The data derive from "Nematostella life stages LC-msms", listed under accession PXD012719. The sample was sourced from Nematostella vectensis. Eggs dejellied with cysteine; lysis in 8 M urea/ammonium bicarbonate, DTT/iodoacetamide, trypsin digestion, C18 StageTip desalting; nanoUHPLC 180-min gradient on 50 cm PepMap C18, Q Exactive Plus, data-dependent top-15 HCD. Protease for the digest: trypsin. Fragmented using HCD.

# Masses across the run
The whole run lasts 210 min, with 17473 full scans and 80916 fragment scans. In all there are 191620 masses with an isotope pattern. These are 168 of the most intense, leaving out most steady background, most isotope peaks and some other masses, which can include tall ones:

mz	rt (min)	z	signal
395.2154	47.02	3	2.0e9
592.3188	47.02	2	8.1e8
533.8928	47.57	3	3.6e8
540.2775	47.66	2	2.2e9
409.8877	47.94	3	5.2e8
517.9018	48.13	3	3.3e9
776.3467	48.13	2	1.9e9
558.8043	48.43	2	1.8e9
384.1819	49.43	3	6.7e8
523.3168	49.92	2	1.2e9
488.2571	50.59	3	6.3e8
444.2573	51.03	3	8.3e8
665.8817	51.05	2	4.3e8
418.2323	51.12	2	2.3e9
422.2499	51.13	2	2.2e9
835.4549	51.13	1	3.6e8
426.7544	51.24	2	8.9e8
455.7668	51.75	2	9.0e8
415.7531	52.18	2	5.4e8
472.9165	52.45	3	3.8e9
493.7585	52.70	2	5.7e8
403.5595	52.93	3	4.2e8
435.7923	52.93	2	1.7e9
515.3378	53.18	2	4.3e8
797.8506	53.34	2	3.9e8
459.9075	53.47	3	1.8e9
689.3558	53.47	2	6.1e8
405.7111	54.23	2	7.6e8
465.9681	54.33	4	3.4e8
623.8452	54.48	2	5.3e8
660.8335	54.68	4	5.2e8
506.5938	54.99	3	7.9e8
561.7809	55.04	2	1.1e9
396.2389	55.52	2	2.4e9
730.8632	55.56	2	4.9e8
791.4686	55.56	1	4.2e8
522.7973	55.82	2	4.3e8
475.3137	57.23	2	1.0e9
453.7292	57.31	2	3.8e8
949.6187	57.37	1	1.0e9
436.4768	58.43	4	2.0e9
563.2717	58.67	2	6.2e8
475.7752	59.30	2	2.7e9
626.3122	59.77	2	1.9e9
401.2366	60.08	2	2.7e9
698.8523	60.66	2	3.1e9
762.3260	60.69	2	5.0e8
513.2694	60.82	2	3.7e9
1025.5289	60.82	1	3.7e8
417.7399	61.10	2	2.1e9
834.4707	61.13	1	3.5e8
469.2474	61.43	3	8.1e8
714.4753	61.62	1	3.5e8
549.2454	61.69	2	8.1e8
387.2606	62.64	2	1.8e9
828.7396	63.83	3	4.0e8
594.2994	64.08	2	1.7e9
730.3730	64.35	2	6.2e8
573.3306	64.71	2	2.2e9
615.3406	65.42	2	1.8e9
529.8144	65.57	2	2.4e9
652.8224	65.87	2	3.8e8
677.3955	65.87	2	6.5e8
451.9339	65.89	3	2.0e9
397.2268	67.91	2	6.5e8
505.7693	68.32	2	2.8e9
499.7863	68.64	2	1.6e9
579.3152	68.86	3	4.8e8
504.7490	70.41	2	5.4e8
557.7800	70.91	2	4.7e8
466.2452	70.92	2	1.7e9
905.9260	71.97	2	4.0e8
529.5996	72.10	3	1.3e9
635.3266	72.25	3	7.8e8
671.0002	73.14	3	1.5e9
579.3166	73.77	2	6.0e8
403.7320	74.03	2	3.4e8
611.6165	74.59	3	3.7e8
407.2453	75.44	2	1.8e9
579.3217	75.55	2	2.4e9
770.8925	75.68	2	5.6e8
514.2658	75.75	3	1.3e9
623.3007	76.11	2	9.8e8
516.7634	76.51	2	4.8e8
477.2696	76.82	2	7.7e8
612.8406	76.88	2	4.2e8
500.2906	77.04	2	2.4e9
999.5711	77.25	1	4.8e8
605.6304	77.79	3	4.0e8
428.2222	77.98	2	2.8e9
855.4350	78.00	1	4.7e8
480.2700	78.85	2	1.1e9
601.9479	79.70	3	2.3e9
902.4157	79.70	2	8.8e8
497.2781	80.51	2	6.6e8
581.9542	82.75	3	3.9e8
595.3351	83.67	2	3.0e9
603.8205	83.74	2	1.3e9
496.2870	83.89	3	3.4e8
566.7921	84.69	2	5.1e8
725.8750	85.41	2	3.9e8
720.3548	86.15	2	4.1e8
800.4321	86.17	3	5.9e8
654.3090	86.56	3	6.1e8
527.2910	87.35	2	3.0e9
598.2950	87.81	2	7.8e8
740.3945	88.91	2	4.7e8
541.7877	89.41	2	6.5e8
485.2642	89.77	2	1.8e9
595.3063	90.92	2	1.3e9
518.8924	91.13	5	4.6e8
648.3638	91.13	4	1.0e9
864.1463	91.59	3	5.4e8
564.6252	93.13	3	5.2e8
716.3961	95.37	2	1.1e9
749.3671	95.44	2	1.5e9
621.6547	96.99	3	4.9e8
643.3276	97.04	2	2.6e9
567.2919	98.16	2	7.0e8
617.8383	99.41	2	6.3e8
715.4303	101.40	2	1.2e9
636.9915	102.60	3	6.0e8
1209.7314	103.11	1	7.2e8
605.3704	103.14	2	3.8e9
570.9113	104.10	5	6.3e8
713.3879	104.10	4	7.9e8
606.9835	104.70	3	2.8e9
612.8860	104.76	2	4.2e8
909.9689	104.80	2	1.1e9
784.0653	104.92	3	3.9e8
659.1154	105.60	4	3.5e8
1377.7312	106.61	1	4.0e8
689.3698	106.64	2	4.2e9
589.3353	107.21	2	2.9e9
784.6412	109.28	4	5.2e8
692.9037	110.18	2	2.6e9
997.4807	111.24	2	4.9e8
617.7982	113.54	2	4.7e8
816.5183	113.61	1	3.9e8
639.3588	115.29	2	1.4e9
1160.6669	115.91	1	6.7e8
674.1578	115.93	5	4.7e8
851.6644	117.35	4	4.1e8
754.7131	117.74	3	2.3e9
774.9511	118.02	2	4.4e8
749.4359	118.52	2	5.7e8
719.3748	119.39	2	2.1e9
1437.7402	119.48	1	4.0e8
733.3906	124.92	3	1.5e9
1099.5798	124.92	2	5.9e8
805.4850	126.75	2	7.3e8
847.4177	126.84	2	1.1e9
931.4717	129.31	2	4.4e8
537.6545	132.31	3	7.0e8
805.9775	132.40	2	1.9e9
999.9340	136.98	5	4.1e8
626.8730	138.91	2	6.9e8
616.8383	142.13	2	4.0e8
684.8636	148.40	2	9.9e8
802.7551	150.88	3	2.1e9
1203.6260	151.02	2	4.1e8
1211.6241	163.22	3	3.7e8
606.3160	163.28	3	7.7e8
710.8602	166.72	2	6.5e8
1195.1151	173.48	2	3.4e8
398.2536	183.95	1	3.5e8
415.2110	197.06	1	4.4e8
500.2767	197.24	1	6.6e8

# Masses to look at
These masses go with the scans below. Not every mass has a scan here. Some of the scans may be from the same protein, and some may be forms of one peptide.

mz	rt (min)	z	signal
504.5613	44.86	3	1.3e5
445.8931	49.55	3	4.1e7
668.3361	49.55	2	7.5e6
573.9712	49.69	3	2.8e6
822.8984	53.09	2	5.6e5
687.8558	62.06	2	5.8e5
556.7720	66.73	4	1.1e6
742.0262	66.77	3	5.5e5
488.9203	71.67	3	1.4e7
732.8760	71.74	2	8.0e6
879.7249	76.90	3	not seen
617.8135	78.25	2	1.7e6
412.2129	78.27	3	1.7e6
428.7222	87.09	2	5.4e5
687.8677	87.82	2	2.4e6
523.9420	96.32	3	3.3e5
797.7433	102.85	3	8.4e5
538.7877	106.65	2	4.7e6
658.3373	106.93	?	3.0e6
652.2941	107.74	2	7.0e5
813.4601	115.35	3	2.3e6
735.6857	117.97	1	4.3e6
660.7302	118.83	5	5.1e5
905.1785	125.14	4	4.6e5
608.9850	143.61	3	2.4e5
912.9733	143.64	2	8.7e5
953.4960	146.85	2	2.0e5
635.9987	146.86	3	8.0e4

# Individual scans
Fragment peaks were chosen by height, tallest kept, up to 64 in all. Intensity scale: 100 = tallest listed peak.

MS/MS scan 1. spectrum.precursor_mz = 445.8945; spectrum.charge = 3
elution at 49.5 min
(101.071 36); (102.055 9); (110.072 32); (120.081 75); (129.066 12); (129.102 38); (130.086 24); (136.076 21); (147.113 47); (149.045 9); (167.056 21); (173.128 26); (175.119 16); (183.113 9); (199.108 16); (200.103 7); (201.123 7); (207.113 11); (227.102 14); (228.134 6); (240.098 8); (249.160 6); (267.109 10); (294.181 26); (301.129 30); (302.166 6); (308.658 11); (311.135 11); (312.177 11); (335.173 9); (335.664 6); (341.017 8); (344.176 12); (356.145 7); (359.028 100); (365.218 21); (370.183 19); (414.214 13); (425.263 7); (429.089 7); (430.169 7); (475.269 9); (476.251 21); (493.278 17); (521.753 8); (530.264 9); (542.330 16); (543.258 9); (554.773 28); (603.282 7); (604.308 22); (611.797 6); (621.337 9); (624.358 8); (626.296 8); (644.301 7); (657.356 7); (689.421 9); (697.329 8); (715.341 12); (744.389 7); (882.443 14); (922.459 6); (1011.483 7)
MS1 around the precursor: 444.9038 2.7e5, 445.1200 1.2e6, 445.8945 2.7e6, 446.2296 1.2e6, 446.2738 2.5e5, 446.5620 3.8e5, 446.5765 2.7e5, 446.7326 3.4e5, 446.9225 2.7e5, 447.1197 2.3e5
ID: LYHETAQQAFK
Confidence in the match: 0.99
Alternatives: nothing close
Fragment assignments:
y1: 147.113
y2: 294.181
y3: 365.218
y3(2+): 183.113
y4: 493.278
y5: 621.337
y8: 922.459
y9(2+): 530.264
y10(2+): 611.797
b3: 414.214
b4: 543.258
b5: 644.301
b6: 715.341
b9(2+): 521.753
y1-H2O: 129.102
y1-NH3: 130.086
y4-H2O: 475.269
y4-NH3: 476.251
y5-NH3: 604.308
y10-NH3(2+): 603.282
b5-H2O: 626.296
b6-H2O: 697.329
a2: 249.160
int(AQ): 200.103
int(HE): 267.109
int(YH): 301.129
int(YHE): 430.169
immonium Q: 101.071
immonium E: 102.055
immonium H: 110.072
immonium F: 120.081
immonium Y: 136.076

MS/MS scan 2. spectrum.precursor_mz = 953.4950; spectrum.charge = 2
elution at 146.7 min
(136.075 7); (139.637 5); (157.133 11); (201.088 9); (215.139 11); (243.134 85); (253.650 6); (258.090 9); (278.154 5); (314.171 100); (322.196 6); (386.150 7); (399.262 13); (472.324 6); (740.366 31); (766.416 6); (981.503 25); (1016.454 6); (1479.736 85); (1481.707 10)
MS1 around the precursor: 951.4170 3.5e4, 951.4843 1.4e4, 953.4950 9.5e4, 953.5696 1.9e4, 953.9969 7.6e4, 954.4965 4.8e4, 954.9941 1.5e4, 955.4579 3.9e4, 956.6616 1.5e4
ID: LEAIPC(+57.02)QISQFIDLMK
Confidence in the match: 0.90
Alternatives: nothing close
Fragment assignments:
y2: 278.154
y6: 766.416
y8: 981.503
y12: 1479.736
y12(2+): 740.366
b2: 243.134
b3: 314.171
a2: 215.139
int(EA): 201.088
int(PC(+57.02)): 258.090
int(PC(+57.02)Q): 386.150

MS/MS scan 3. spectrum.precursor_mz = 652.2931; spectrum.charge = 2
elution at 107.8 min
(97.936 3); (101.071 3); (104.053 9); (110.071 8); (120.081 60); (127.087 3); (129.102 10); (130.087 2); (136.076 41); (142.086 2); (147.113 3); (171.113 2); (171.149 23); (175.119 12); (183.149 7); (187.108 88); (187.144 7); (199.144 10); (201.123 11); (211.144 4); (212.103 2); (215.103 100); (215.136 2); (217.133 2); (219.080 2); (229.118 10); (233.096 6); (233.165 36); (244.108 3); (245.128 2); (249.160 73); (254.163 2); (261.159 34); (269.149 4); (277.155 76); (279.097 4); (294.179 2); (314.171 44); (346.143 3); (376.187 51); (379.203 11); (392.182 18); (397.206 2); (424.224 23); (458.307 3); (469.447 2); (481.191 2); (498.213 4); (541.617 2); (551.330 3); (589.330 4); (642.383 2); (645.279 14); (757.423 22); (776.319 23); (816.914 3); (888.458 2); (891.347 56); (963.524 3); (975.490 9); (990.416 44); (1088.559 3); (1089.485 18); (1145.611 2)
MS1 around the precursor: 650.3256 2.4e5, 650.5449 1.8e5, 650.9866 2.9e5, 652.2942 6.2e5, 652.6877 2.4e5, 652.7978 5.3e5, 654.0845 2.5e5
ID: DVVVDMFC(+57.02)YR
Confidence in the match: 0.99
Alternatives: nothing close
Fragment assignments:
y1: 175.119
y3: 498.213
y4: 645.279
y5: 776.319
y6: 891.347
y7: 990.416
y8: 1089.485
b2: 215.103
b3: 314.171
y3-NH3: 481.191
a2: 187.108
int(VV-CO): 171.149
int(VV): 199.144
int(VDM): 346.143
immonium M: 104.053
immonium F: 120.081
immonium Y: 136.076

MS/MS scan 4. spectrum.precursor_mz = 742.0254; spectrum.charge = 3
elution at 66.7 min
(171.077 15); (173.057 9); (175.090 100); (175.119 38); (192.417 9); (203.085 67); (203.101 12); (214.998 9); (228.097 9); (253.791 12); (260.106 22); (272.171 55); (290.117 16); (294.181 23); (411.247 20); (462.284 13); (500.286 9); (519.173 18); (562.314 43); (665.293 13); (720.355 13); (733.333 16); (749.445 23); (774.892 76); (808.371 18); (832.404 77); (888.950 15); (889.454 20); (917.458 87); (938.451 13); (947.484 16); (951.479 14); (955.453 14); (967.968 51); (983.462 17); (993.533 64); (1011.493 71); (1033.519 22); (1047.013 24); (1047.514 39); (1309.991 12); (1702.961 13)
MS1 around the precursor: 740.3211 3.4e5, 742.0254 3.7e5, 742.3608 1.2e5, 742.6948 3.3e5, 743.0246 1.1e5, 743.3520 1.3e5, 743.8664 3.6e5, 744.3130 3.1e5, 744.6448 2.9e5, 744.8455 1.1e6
ID: MASTGIDGYRPQHGSC(+57.02)VIFK
Confidence in the match: 0.99
Alternatives: nothing close
Fragment assignments:
y2: 294.181
y8: 947.484
y13(2+): 774.892
y14(2+): 832.404
y15(2+): 888.950
y16(2+): 917.458
y17(2+): 967.968
y18(2+): 1011.493
y19(2+): 1047.013
b2: 203.085
b3: 290.117
a2: 175.090
int(DG): 173.057
int(C(+57.02)V): 260.106
y15(2+) iso1: 889.454
y19(2+) iso1: 1047.514

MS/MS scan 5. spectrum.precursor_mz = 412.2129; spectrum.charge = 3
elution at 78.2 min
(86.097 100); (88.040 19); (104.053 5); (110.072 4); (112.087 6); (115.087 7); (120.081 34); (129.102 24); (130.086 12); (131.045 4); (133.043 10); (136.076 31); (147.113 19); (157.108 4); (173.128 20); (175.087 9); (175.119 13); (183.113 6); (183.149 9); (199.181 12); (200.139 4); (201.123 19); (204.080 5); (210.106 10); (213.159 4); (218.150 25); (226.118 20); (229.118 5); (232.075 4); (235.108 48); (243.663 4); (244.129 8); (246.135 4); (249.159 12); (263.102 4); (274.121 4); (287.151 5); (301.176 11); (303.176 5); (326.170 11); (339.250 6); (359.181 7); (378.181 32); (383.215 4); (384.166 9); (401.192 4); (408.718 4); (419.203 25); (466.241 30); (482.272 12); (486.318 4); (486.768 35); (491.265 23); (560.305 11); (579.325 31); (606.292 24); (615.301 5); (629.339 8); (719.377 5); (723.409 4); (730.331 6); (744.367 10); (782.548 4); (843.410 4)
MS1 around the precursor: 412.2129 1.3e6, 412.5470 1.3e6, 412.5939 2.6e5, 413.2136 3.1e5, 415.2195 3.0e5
ID: DFRPLDLC(+57.02)AK
Confidence in the match: 0.99
Alternatives: nothing close
Fragment assignments:
y1: 147.113
y2: 218.150
y3: 378.181
y4: 491.265
y4(2+): 246.135
y5: 606.292
y6: 719.377
y7(2+): 408.718
y8(2+): 486.768
y9(2+): 560.305
b2: 263.102
b3: 419.203
b3(2+): 210.106
b5: 629.339
b6: 744.367
y1-H2O: 129.102
y1-NH3: 130.086
y2-H2O: 200.139
y2-NH3: 201.123
b3-H2O: 401.192
a1: 88.040
a2: 235.108
int(C(+57.02)A-CO): 204.080
int(LD): 229.118
int(C(+57.02)A): 232.075
int(LC(+57.02)): 274.121
int(PLD): 326.170
int(RPLD): 482.272
immonium L/I: 86.097
immonium R-NH3: 112.087
immonium F: 120.081
immonium C(cam): 133.043

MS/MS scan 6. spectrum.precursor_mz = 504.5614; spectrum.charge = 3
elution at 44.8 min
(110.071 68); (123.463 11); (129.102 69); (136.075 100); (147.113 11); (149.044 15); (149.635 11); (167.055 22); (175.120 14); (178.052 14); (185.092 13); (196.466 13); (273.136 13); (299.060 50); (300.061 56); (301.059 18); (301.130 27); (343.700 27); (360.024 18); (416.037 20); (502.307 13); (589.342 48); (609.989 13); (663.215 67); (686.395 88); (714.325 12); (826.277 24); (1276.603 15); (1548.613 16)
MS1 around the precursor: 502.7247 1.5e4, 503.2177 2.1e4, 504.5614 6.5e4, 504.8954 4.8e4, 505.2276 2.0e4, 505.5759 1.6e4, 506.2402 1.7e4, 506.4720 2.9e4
ID: HYC(+57.02)SDYPSQAKR
Confidence in the match: 0.99
Alternatives: nothing close
Fragment assignments:
y1: 175.120
y4: 502.307
y5: 589.342
y6: 686.395
y6(2+): 343.700
b2: 301.130
b5: 663.215
b6: 826.277
a2: 273.136
int(PS): 185.092
immonium H: 110.071
immonium Y: 136.075

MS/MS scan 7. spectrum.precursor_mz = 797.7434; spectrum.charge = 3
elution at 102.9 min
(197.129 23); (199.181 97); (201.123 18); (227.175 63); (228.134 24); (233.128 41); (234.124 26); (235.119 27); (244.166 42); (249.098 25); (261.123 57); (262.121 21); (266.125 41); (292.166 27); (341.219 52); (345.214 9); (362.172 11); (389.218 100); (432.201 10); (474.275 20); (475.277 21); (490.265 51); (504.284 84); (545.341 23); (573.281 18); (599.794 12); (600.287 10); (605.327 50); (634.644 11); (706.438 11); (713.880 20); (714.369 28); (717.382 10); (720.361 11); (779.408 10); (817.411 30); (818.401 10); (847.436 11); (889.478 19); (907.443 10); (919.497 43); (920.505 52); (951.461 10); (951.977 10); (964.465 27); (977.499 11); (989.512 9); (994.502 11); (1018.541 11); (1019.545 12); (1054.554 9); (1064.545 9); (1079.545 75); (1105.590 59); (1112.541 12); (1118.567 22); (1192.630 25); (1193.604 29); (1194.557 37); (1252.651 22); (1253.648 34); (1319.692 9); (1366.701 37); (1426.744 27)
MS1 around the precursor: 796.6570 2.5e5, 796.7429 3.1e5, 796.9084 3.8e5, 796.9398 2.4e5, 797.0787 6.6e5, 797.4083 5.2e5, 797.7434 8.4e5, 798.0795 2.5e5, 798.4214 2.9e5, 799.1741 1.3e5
ID: HQFAYAVFPHIGSFQDSGLIR picked at isotope +1
Confidence in the match: 0.90
Alternatives: nothing close
Fragment assignments:
y5: 545.341
y10: 1079.545
y11: 1192.630
y13: 1426.744
y13(2+): 713.880
y18(2+): 989.512
b2: 266.125
b7: 817.411
b8: 964.465
b10(2+): 599.794
y20-NH3(2+): 1118.567
b2-NH3: 249.098

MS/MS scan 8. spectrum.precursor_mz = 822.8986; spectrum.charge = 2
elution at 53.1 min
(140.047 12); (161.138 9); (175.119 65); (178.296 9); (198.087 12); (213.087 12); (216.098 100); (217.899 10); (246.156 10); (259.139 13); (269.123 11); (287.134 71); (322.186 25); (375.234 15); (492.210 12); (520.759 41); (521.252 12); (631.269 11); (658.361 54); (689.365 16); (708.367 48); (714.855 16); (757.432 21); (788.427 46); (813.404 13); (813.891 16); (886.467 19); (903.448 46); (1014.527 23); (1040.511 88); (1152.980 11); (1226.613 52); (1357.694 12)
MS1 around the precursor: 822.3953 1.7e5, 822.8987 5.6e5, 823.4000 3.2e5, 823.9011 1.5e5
ID: NTAMSVHDVNAEVTR picked at isotope +1
Confidence in the match: 0.99
Alternatives: nothing close
Fragment assignments:
y1: 175.119
y3: 375.234
y6: 689.365
y7: 788.427
y8: 903.448
y9: 1040.511
y9(2+): 520.759
y11: 1226.613
y13(2+): 714.855
b2: 216.098
b3: 287.134
b2-H2O: 198.087
b3-H2O: 269.123
a3: 259.139

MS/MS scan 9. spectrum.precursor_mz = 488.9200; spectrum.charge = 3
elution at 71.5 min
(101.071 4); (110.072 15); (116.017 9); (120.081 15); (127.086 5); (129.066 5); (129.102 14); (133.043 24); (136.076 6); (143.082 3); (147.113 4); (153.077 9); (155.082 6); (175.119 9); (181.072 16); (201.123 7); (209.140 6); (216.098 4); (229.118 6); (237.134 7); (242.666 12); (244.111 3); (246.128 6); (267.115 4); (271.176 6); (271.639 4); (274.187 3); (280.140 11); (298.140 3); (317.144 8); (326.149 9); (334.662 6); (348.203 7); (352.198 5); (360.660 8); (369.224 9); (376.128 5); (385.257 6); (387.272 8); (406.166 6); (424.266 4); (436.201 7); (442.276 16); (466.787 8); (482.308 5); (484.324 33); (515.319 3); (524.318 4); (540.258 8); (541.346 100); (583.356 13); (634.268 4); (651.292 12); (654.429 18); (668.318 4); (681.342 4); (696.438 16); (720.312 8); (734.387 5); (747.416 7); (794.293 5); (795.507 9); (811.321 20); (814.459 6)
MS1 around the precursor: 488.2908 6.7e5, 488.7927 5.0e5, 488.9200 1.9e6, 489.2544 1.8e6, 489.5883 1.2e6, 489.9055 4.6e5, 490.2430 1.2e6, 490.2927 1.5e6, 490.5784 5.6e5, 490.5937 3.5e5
ID: KFC(+57.02)SQC(+57.02)IGPIRV
Confidence in the match: 0.99
Alternatives: nothing close
Fragment assignments:
y2: 274.187
y3: 387.272
y4: 484.324
y4(2+): 242.666
y5: 541.346
y5(2+): 271.176
y6: 654.429
y7: 814.459
b3: 436.201
b5: 651.292
b5(2+): 326.149
b6: 811.321
b6(2+): 406.166
y5-NH3: 524.318
b5-NH3: 634.268
b5-H2O(2+): 317.144
b6-NH3: 794.293
int(GP-CO): 127.086
int(GP): 155.082
int(SQ): 216.098
int(C(+57.02)SQ): 376.128
int(GPIR): 424.266
immonium Q: 101.071
immonium F: 120.081
immonium C(cam): 133.043

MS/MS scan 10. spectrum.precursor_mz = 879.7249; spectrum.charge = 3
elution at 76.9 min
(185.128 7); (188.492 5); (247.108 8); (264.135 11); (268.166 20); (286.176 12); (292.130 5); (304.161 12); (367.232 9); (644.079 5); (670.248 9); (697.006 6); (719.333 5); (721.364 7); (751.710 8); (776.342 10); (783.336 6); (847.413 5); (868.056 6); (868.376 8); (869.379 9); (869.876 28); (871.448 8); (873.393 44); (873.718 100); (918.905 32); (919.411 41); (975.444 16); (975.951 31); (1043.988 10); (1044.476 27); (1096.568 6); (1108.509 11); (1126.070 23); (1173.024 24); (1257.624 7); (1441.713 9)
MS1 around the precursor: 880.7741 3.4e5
ID: QYEEHLVADREFWENQEEER picked at isotope +1
Confidence in the match: 0.90
Alternatives: nothing close
Fragment assignments:
y2: 304.161
y11(2+): 776.342
y13(2+): 869.379
y14(2+): 918.905
y15(2+): 975.444
y16(2+): 1043.988
y17(2+): 1108.509
y18(2+): 1173.024
b2: 292.130
b5-NH3: 670.248
b6-NH3: 783.336
a2: 264.135
prec-H2O(3+): 873.393
prec-NH3(3+): 873.718
y13(2+) iso1: 869.876
y14(2+) iso1: 919.411
y15(2+) iso1: 975.951

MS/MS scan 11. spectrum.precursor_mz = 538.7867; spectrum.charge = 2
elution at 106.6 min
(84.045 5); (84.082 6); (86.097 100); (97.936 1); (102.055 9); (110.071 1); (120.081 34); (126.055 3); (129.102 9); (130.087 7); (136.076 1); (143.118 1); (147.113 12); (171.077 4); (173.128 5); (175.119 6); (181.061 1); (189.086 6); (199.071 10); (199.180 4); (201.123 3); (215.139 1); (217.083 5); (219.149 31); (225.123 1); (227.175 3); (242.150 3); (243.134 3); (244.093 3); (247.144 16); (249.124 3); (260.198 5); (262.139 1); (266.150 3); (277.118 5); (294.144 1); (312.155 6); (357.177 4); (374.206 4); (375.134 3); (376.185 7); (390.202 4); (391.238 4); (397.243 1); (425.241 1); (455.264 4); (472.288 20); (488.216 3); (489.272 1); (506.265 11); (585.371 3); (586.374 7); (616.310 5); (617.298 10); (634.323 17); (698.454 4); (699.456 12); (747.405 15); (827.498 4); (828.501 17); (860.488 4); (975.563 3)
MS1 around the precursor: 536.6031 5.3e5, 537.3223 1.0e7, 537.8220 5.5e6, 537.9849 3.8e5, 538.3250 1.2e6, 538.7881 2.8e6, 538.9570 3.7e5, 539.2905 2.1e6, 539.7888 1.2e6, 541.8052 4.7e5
ID: ESLLQDMLK
Confidence in the match: 0.99
Alternatives: nothing close
Fragment assignments:
y1: 147.113
y2: 260.198
y3: 391.238
y4: 506.265
y5: 634.323
y6: 747.405
y6(2+): 374.206
y7: 860.488
b2: 217.083
y1-H2O: 129.102
y1-NH3: 130.087
y5-H2O: 616.310
y5-NH3: 617.298
b2-H2O: 199.071
b3-H2O: 312.155
b4-H2O: 425.241
a1: 102.055
a2: 189.086
int(SL-CO): 173.128
int(LL-CO): 199.180
int(SL): 201.123
int(LL): 227.175
int(LQ): 242.150
int(QD): 244.093
int(LQD): 357.177
int(QDM): 375.134
int(LQDM): 488.216
immonium E-H2O: 84.045
immonium K-NH3: 84.082
immonium L/I: 86.097
Another precursor seems to contribute: VFELIPSLR (2+), giving y1 175.119, b2 247.144, b3 376.185, y4 472.288, b4 489.272, y5 585.371, y6 698.454, y7 827.498

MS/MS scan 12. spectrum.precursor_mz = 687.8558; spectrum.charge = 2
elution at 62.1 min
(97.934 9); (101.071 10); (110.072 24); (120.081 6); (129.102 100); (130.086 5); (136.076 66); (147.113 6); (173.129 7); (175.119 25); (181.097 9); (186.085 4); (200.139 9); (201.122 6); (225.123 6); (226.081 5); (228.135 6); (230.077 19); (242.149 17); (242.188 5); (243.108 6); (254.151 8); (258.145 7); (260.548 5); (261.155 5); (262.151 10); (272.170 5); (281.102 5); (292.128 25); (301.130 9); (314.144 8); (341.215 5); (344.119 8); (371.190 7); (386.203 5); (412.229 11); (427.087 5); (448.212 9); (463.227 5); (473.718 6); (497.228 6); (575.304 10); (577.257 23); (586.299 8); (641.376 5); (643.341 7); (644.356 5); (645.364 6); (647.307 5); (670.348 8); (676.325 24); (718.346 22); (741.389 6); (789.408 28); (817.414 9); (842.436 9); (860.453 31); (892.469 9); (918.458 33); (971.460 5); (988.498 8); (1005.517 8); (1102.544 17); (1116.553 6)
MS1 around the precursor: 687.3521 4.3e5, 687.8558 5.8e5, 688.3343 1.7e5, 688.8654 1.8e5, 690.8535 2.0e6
ID: ASINQALVESGER picked at isotope +1
Confidence in the match: 0.99
Alternatives: nothing close
Fragment assignments:
y1: 175.119
y4: 448.212
y5: 577.257
y6: 676.325
y7: 789.408
y8: 860.453
y9: 988.498
y10: 1102.544
b4: 386.203
y8-H2O: 842.436
b3-H2O: 254.151
int(NQA): 314.144
immonium Q: 101.071

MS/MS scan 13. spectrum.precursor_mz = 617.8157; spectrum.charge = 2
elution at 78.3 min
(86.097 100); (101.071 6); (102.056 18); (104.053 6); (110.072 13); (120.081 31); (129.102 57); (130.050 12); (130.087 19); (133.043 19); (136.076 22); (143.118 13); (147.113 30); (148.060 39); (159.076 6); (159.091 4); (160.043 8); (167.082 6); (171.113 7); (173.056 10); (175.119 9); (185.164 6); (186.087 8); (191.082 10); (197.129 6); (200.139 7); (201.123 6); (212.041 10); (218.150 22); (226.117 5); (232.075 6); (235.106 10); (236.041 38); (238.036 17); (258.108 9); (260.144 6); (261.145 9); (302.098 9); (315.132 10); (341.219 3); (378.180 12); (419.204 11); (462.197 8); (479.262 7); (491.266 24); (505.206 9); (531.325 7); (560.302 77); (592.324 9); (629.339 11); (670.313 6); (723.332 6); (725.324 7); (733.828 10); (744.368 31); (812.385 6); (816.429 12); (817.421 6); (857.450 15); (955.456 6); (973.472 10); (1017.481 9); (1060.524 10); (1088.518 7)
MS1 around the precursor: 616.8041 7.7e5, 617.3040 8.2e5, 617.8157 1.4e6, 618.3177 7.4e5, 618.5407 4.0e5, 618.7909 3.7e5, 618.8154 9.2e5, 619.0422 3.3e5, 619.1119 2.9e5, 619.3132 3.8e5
The same neutral mass as scan 5, at another charge and at about the same time. Shared peaks include that scan's b3, b5, b6, y1, y2, y3, y4 and y9(2+).
ID: DFRPLDLC(+57.02)AK
Confidence in the match: 0.99
Alternatives: nothing close
Fragment assignments:
y1: 147.113
y2: 218.150
y3: 378.180
y4: 491.266
y7: 816.429
y9(2+): 560.302
b3: 419.204
b5: 629.339
b6: 744.368
b7: 857.450
b8: 1017.481
b9: 1088.518
y1-H2O: 129.102
y1-NH3: 130.087
y2-H2O: 200.139
y2-NH3: 201.123
a2: 235.106
a9: 1060.524
int(C(+57.02)A): 232.075
immonium L/I: 86.097
immonium F: 120.081
immonium C(cam): 133.043

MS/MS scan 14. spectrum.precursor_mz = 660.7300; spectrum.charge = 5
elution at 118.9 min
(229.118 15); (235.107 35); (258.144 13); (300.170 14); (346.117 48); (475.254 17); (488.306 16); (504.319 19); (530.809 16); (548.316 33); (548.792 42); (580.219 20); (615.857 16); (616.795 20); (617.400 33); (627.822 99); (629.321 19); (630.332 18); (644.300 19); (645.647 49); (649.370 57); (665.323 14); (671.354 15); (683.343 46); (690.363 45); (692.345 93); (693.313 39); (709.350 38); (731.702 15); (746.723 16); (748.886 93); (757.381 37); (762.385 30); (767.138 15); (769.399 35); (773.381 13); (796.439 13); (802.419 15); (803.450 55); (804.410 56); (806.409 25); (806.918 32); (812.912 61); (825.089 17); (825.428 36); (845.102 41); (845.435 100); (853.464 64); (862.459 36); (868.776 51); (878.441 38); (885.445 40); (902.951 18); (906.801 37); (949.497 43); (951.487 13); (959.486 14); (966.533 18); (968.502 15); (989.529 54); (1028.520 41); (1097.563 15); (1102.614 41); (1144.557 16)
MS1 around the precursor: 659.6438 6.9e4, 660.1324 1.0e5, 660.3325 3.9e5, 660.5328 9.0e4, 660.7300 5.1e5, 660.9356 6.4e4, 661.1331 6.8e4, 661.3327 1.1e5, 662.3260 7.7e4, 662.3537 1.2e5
ID: AYC(+57.02)GQLAVELHHLSDENEKLWLSDLVEK picked at isotope +3
Confidence in the match: 0.55
Alternatives: AYC(+57.02)GQLAVELHHLSDEN(+0.98)EKLWLSDLVEK picked at isotope +2 (confidence 0.35)
Either deamidation, or the instrument picked a heavier isotope.
Fragment assignments under the best match:
y4: 488.306
y6: 690.363
y7: 803.450
y8: 989.529
y9: 1102.614
y10(2+): 615.857
y15(2+): 902.951
y16(2+): 959.486
y21(3+): 845.102
y22(3+): 868.776
b2: 235.107
b5: 580.219
y2-H2O: 258.144
int(C(+57.02)GQ): 346.117
y21(3+) iso1: 845.435

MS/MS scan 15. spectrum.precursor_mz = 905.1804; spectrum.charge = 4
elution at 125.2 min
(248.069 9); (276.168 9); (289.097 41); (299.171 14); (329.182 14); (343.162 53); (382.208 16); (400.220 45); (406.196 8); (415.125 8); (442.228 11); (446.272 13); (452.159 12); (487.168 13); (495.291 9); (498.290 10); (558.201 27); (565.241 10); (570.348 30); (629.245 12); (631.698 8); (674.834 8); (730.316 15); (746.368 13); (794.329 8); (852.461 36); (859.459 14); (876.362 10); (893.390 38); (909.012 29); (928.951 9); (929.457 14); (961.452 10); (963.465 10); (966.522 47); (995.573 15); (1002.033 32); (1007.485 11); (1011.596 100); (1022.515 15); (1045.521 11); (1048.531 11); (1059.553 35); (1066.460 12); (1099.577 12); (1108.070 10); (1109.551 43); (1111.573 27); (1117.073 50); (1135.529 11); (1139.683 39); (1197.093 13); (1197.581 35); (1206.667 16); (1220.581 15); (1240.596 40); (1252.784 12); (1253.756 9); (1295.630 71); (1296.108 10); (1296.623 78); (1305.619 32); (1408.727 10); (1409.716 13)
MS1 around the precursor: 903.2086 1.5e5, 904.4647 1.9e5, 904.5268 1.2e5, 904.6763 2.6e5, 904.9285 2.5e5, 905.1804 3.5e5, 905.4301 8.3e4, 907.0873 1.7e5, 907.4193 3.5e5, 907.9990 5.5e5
ID: VNEVC(+57.02)QYLESC(+57.02)DDADLC(+57.02)QYIKPIQNIAVTR picked at isotope +3
Confidence in the match: 0.99
Alternatives: nothing close
Fragment assignments:
y2: 276.168
y4: 446.272
y9: 1011.596
y10: 1139.683
y10(2+): 570.348
y11: 1252.784
y14(2+): 852.461
y15(2+): 909.012
y16(2+): 966.522
y17(2+): 1002.033
y18(2+): 1059.553
y19(2+): 1117.073
y20(2+): 1197.093
y21(2+): 1240.596
b3: 343.162
b4: 442.228
b6: 730.316
b7: 893.390
b9: 1135.529
y19-H2O(2+): 1108.070
y22-H2O(2+): 1296.108
y22-NH3(2+): 1296.623
b7-NH3: 876.362
int(SC(+57.02)): 248.069
int(C(+57.02)Q): 289.097
int(NIA): 299.171
int(YLE): 406.196
int(C(+57.02)QY): 452.159
int(C(+57.02)QYL): 565.241

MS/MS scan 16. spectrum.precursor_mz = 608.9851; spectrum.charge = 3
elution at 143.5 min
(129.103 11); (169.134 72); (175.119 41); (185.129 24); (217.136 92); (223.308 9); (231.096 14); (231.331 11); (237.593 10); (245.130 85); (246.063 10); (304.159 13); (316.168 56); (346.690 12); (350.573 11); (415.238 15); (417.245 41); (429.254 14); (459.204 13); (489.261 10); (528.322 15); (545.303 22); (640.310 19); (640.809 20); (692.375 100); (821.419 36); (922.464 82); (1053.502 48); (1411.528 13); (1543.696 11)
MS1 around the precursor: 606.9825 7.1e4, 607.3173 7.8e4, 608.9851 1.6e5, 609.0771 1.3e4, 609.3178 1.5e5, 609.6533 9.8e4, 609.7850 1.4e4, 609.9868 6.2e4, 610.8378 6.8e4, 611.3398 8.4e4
ID: LMALVPFMTEFQLER
Confidence in the match: 0.99
Alternatives: nothing close
Fragment assignments:
y1: 175.119
y2: 304.159
y3: 417.245
y4: 545.303
y5: 692.375
y5(2+): 346.690
y6: 821.419
y7: 922.464
y8: 1053.502
b2: 245.130
b3: 316.168
b4: 429.254
b5: 528.322
y10-H2O(2+): 640.310
y10-NH3(2+): 640.809
a2: 217.136
int(AL): 185.129
int(TE): 231.096
int(MALV): 415.238

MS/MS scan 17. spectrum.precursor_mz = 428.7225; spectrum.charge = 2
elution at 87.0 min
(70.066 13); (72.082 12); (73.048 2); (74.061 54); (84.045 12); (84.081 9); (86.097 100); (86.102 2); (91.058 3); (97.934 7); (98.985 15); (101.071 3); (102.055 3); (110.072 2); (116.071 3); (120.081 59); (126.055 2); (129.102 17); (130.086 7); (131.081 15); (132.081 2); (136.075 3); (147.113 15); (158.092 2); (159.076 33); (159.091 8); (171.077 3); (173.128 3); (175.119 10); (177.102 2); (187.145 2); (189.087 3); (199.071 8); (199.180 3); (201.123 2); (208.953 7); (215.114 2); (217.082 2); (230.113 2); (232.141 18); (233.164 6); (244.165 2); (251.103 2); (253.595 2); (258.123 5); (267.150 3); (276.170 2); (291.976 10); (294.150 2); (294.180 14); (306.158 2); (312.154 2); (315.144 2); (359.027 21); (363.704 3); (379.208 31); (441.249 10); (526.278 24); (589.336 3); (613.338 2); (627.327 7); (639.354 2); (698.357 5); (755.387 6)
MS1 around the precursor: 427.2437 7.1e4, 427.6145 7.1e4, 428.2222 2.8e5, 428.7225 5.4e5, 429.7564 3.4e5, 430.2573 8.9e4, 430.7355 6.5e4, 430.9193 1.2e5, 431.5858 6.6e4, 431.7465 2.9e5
ID: TGAWFFK
Confidence in the match: 0.99
Alternatives: nothing close
Fragment assignments:
y1: 147.113
y2: 294.180
y3: 441.249
y4: 627.327
y6: 755.387
b2: 159.076
b3: 230.113
y1-H2O: 129.102
y1-NH3: 130.086
y2-H2O: 276.170
a1: 74.061
a2: 131.081
int(GAW): 315.144
immonium K-NH3: 84.081
immonium F: 120.081
immonium W: 159.091

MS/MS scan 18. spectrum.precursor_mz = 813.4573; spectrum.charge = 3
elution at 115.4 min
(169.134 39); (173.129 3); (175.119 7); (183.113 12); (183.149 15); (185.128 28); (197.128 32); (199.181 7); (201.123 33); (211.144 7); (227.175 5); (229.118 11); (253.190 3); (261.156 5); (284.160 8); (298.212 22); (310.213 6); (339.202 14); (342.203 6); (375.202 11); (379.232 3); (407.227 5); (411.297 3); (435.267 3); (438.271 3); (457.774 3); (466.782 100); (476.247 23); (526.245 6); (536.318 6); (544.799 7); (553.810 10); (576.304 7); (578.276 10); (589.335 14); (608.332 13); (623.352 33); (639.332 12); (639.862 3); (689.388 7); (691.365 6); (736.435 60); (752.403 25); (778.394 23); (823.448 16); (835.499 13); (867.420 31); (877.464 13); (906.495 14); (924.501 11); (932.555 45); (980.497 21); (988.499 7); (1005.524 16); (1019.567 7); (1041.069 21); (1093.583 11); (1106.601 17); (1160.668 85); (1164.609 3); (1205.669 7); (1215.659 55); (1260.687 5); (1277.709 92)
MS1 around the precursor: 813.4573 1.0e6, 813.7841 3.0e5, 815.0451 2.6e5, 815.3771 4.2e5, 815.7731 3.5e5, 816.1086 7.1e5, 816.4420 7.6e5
ID: MASHVLLATLSVPIQVSLSNTEK
Confidence in the match: 0.90
Alternatives: nothing close
Fragment assignments:
y5: 578.276
y6: 691.365
y7: 778.394
y8: 877.464
y9: 1005.524
y11: 1215.659
y11(2+): 608.332
b5: 526.245
b6: 639.332
b7: 752.403
b8: 823.448
b9: 924.501
y9-NH3: 988.499
b9-H2O: 906.495
b10-H2O: 1019.567
b11-H2O: 1106.601
b11-H2O(2+): 553.810
b12-H2O: 1205.669
int(SVP): 284.160
int(LLA): 298.212
int(VPI): 310.213
int(PIQ): 339.202
int(VPIQ): 438.271

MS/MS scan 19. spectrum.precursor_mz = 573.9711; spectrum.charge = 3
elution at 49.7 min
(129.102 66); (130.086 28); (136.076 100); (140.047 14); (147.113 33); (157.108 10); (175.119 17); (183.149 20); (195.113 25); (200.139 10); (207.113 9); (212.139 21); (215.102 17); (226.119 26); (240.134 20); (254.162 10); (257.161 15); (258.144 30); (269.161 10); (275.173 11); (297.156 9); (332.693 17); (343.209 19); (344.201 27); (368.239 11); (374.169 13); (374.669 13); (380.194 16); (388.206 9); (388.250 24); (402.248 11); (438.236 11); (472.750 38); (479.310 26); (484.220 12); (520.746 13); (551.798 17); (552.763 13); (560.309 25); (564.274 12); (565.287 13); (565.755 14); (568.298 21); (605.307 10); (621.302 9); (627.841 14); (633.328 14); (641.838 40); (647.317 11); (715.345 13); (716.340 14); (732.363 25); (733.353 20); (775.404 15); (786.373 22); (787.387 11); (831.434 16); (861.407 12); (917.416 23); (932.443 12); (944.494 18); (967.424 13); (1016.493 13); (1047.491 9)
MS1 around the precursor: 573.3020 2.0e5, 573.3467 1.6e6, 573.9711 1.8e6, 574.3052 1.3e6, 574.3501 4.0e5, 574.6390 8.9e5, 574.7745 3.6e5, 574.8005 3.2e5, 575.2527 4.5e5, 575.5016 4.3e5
ID: RPPKPQVMANYYQK
Confidence in the match: 0.99
Alternatives: nothing close
Fragment assignments:
y1: 147.113
y2: 275.173
y3: 438.236
y5: 715.345
y6: 786.373
y7: 917.416
y8: 1016.493
y10(2+): 621.302
b2: 254.162
b4: 479.310
b7(2+): 402.248
b10(2+): 560.309
b11(2+): 641.838
b13(2+): 787.387
y1-H2O: 129.102
y1-NH3: 130.086
y2-H2O: 257.161
y2-NH3: 258.144
y9-NH3(2+): 564.274
b6-NH3(2+): 344.201
b10-NH3(2+): 551.798
b11-NH3(2+): 633.328
prec-NH3(3+): 568.298
int(PP): 195.113
int(PQ): 226.119
immonium Y: 136.076

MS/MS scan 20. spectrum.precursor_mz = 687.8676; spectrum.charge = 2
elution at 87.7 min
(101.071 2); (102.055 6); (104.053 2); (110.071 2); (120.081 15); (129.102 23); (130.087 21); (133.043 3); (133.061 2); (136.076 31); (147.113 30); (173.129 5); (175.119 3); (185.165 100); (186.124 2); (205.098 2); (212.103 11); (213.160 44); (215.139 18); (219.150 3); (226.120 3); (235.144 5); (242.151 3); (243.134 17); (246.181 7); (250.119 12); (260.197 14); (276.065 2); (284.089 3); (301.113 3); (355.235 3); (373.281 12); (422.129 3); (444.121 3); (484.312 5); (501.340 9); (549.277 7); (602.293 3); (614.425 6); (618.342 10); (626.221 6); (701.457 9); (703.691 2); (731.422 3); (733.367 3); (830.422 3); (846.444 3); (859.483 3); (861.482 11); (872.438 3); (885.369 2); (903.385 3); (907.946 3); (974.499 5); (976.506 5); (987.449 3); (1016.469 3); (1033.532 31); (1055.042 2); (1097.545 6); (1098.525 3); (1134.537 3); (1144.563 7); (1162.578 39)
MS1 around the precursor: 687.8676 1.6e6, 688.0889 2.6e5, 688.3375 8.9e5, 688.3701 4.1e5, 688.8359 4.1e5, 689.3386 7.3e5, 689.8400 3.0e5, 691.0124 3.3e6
ID: VLEGDC(+57.02)SLQLLK
Confidence in the match: 0.99
Alternatives: nothing close
Fragment assignments:
y1: 147.113
y2: 260.197
y3: 373.281
y4: 501.340
y5: 614.425
y6: 701.457
y7: 861.482
y8: 976.506
y9: 1033.532
y10: 1162.578
b2: 213.160
y1-H2O: 129.102
y1-NH3: 130.087
y4-NH3: 484.312
y10-H2O: 1144.563
b10-NH3: 1098.525
a2: 185.165
int(LE-CO): 215.139
int(LQ): 242.151
int(LE): 243.134
int(DC(+57.02)): 276.065
int(LQL): 355.235
immonium Q: 101.071
immonium E: 102.055
immonium C(cam): 133.043

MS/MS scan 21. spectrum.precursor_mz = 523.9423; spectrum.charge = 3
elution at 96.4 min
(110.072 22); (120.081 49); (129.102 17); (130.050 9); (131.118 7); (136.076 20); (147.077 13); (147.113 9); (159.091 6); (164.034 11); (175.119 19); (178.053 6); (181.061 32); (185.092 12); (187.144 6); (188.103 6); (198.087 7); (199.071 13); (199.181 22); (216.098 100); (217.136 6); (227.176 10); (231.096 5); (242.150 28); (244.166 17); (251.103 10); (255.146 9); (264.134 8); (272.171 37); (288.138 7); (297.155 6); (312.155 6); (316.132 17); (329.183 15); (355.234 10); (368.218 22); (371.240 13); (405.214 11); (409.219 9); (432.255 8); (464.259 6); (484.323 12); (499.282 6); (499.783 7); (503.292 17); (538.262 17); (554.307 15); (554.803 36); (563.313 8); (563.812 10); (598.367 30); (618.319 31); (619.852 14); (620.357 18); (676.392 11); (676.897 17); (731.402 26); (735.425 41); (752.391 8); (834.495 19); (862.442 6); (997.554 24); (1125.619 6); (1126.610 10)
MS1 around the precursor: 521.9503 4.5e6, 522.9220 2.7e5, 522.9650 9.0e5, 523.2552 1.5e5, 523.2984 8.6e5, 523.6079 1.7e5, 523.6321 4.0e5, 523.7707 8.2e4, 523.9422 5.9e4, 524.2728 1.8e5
ID: QVSQVFQTIEFSR picked at isotope +1
Confidence in the match: 0.65
Alternatives: QSVQVFQTIEFSR picked at isotope +1 (confidence 0.10)
The peaks leave doubt about the order of one residue pair.
Fragment assignments under the best match:
y1: 175.119
y3: 409.219
y4: 538.262
y6: 752.391
y7-H2O: 862.442
b3-H2O: 297.155
immonium F: 120.081

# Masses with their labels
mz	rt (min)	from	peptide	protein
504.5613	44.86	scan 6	HYC(+57.02)SDYPSQAKR	ShKT domain-containing protein (A7RW24)
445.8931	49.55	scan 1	LYHETAQQAFK	v1g190699
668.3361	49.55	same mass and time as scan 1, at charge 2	LYHETAQQAFK	v1g190699
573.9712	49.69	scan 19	RPPKPQVMANYYQK	v1g190699
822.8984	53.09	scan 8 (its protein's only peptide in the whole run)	NTAMSVHDVNAEVTR picked at isotope +1	DUF885 domain-containing protein (A7RWF4) (rests on one peptide)
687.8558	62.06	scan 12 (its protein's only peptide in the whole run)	ASINQALVESGER picked at isotope +1	Transcription and mRNA export factor ENY2 (A7S403) (rests on one peptide)
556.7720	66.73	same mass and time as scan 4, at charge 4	MASTGIDGYRPQHGSC(+57.02)VIFK	Transcobalamin-like C-terminal domain-containing protein (A7RWL1)
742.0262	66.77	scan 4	MASTGIDGYRPQHGSC(+57.02)VIFK	Transcobalamin-like C-terminal domain-containing protein (A7RWL1)
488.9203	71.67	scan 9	KFC(+57.02)SQC(+57.02)IGPIRV	ShKT domain-containing protein (A7RW24)
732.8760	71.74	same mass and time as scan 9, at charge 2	KFC(+57.02)SQC(+57.02)IGPIRV	ShKT domain-containing protein (A7RW24)
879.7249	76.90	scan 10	QYEEHLVADREFWENQEEER picked at isotope +1	v1g190699
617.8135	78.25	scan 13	DFRPLDLC(+57.02)AK	v1g190699
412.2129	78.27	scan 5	DFRPLDLC(+57.02)AK	v1g190699
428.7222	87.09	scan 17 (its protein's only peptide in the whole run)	TGAWFFK	Rabphilin (A7S354) (rests on one peptide)
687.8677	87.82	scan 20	VLEGDC(+57.02)SLQLLK	threonine--tRNA ligase (A7SYN7)
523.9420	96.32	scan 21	QVSQVFQTIEFSR picked at isotope +1 (uncertain)	v1g190699, if the peptide is right
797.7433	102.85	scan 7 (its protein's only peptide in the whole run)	HQFAYAVFPHIGSFQDSGLIR picked at isotope +1	Alpha-mannosidase 2C1 (A7SSJ0) (rests on one peptide)
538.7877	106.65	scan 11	ESLLQDMLK	v1g190699
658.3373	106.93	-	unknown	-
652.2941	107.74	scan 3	DVVVDMFC(+57.02)YR	Dehydrogenase E1 component domain-containing protein (A7T4U0)
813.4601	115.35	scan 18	MASHVLLATLSVPIQVSLSNTEK	v1g190699
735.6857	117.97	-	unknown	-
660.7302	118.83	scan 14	AYC(+57.02)GQLAVELHHLSDENEKLWLSDLVEK picked at isotope +3 (uncertain)	Dehydrogenase E1 component domain-containing protein (A7T4U0)
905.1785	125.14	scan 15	VNEVC(+57.02)QYLESC(+57.02)DDADLC(+57.02)QYIKPIQNIAVTR picked at isotope +3	v1g190699
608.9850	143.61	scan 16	LMALVPFMTEFQLER	v1g190699
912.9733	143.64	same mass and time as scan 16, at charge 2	LMALVPFMTEFQLER	v1g190699
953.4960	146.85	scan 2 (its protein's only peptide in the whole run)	LEAIPC(+57.02)QISQFIDLMK	DUF885 domain-containing protein (A7RWF4) (rests on one peptide)
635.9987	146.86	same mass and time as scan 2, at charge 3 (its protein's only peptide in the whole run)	LEAIPC(+57.02)QISQFIDLMK	DUF885 domain-containing protein (A7RWF4) (rests on one peptide)

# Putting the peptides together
- Scans 1, 5, 10, 11, 13, 15, 16, 18 and 19: 8 peptides of Eukaryotic translation initiation factor 3 subunit A (v1g190699, A7SK48). These scans cover residues 181-191, 273-286, 326-348, 376-384, 405-444, 461-475 and 719-738 of its 953 residues. Scan 21 may belong here too.
- Scans 2 and 8: 2 peptides of DUF885 domain-containing protein (NEMVEDRAFT_v1g203154, A7RWF4). These scans cover residues 122-137 and 580-594 of its 659 residues.
- Scans 3 and 14: 2 peptides of Dehydrogenase E1 component domain-containing protein (NEMVEDRAFT_v1g145936, A7T4U0). These scans cover residues 21-48 and 321-330 of its 351 residues.
- Scans 6 and 9: 2 peptides of ShKT domain-containing protein (NEMVEDRAFT_v1g241092, A7RW24). These scans cover residues 50-61 and 120-131 of its 131 residues.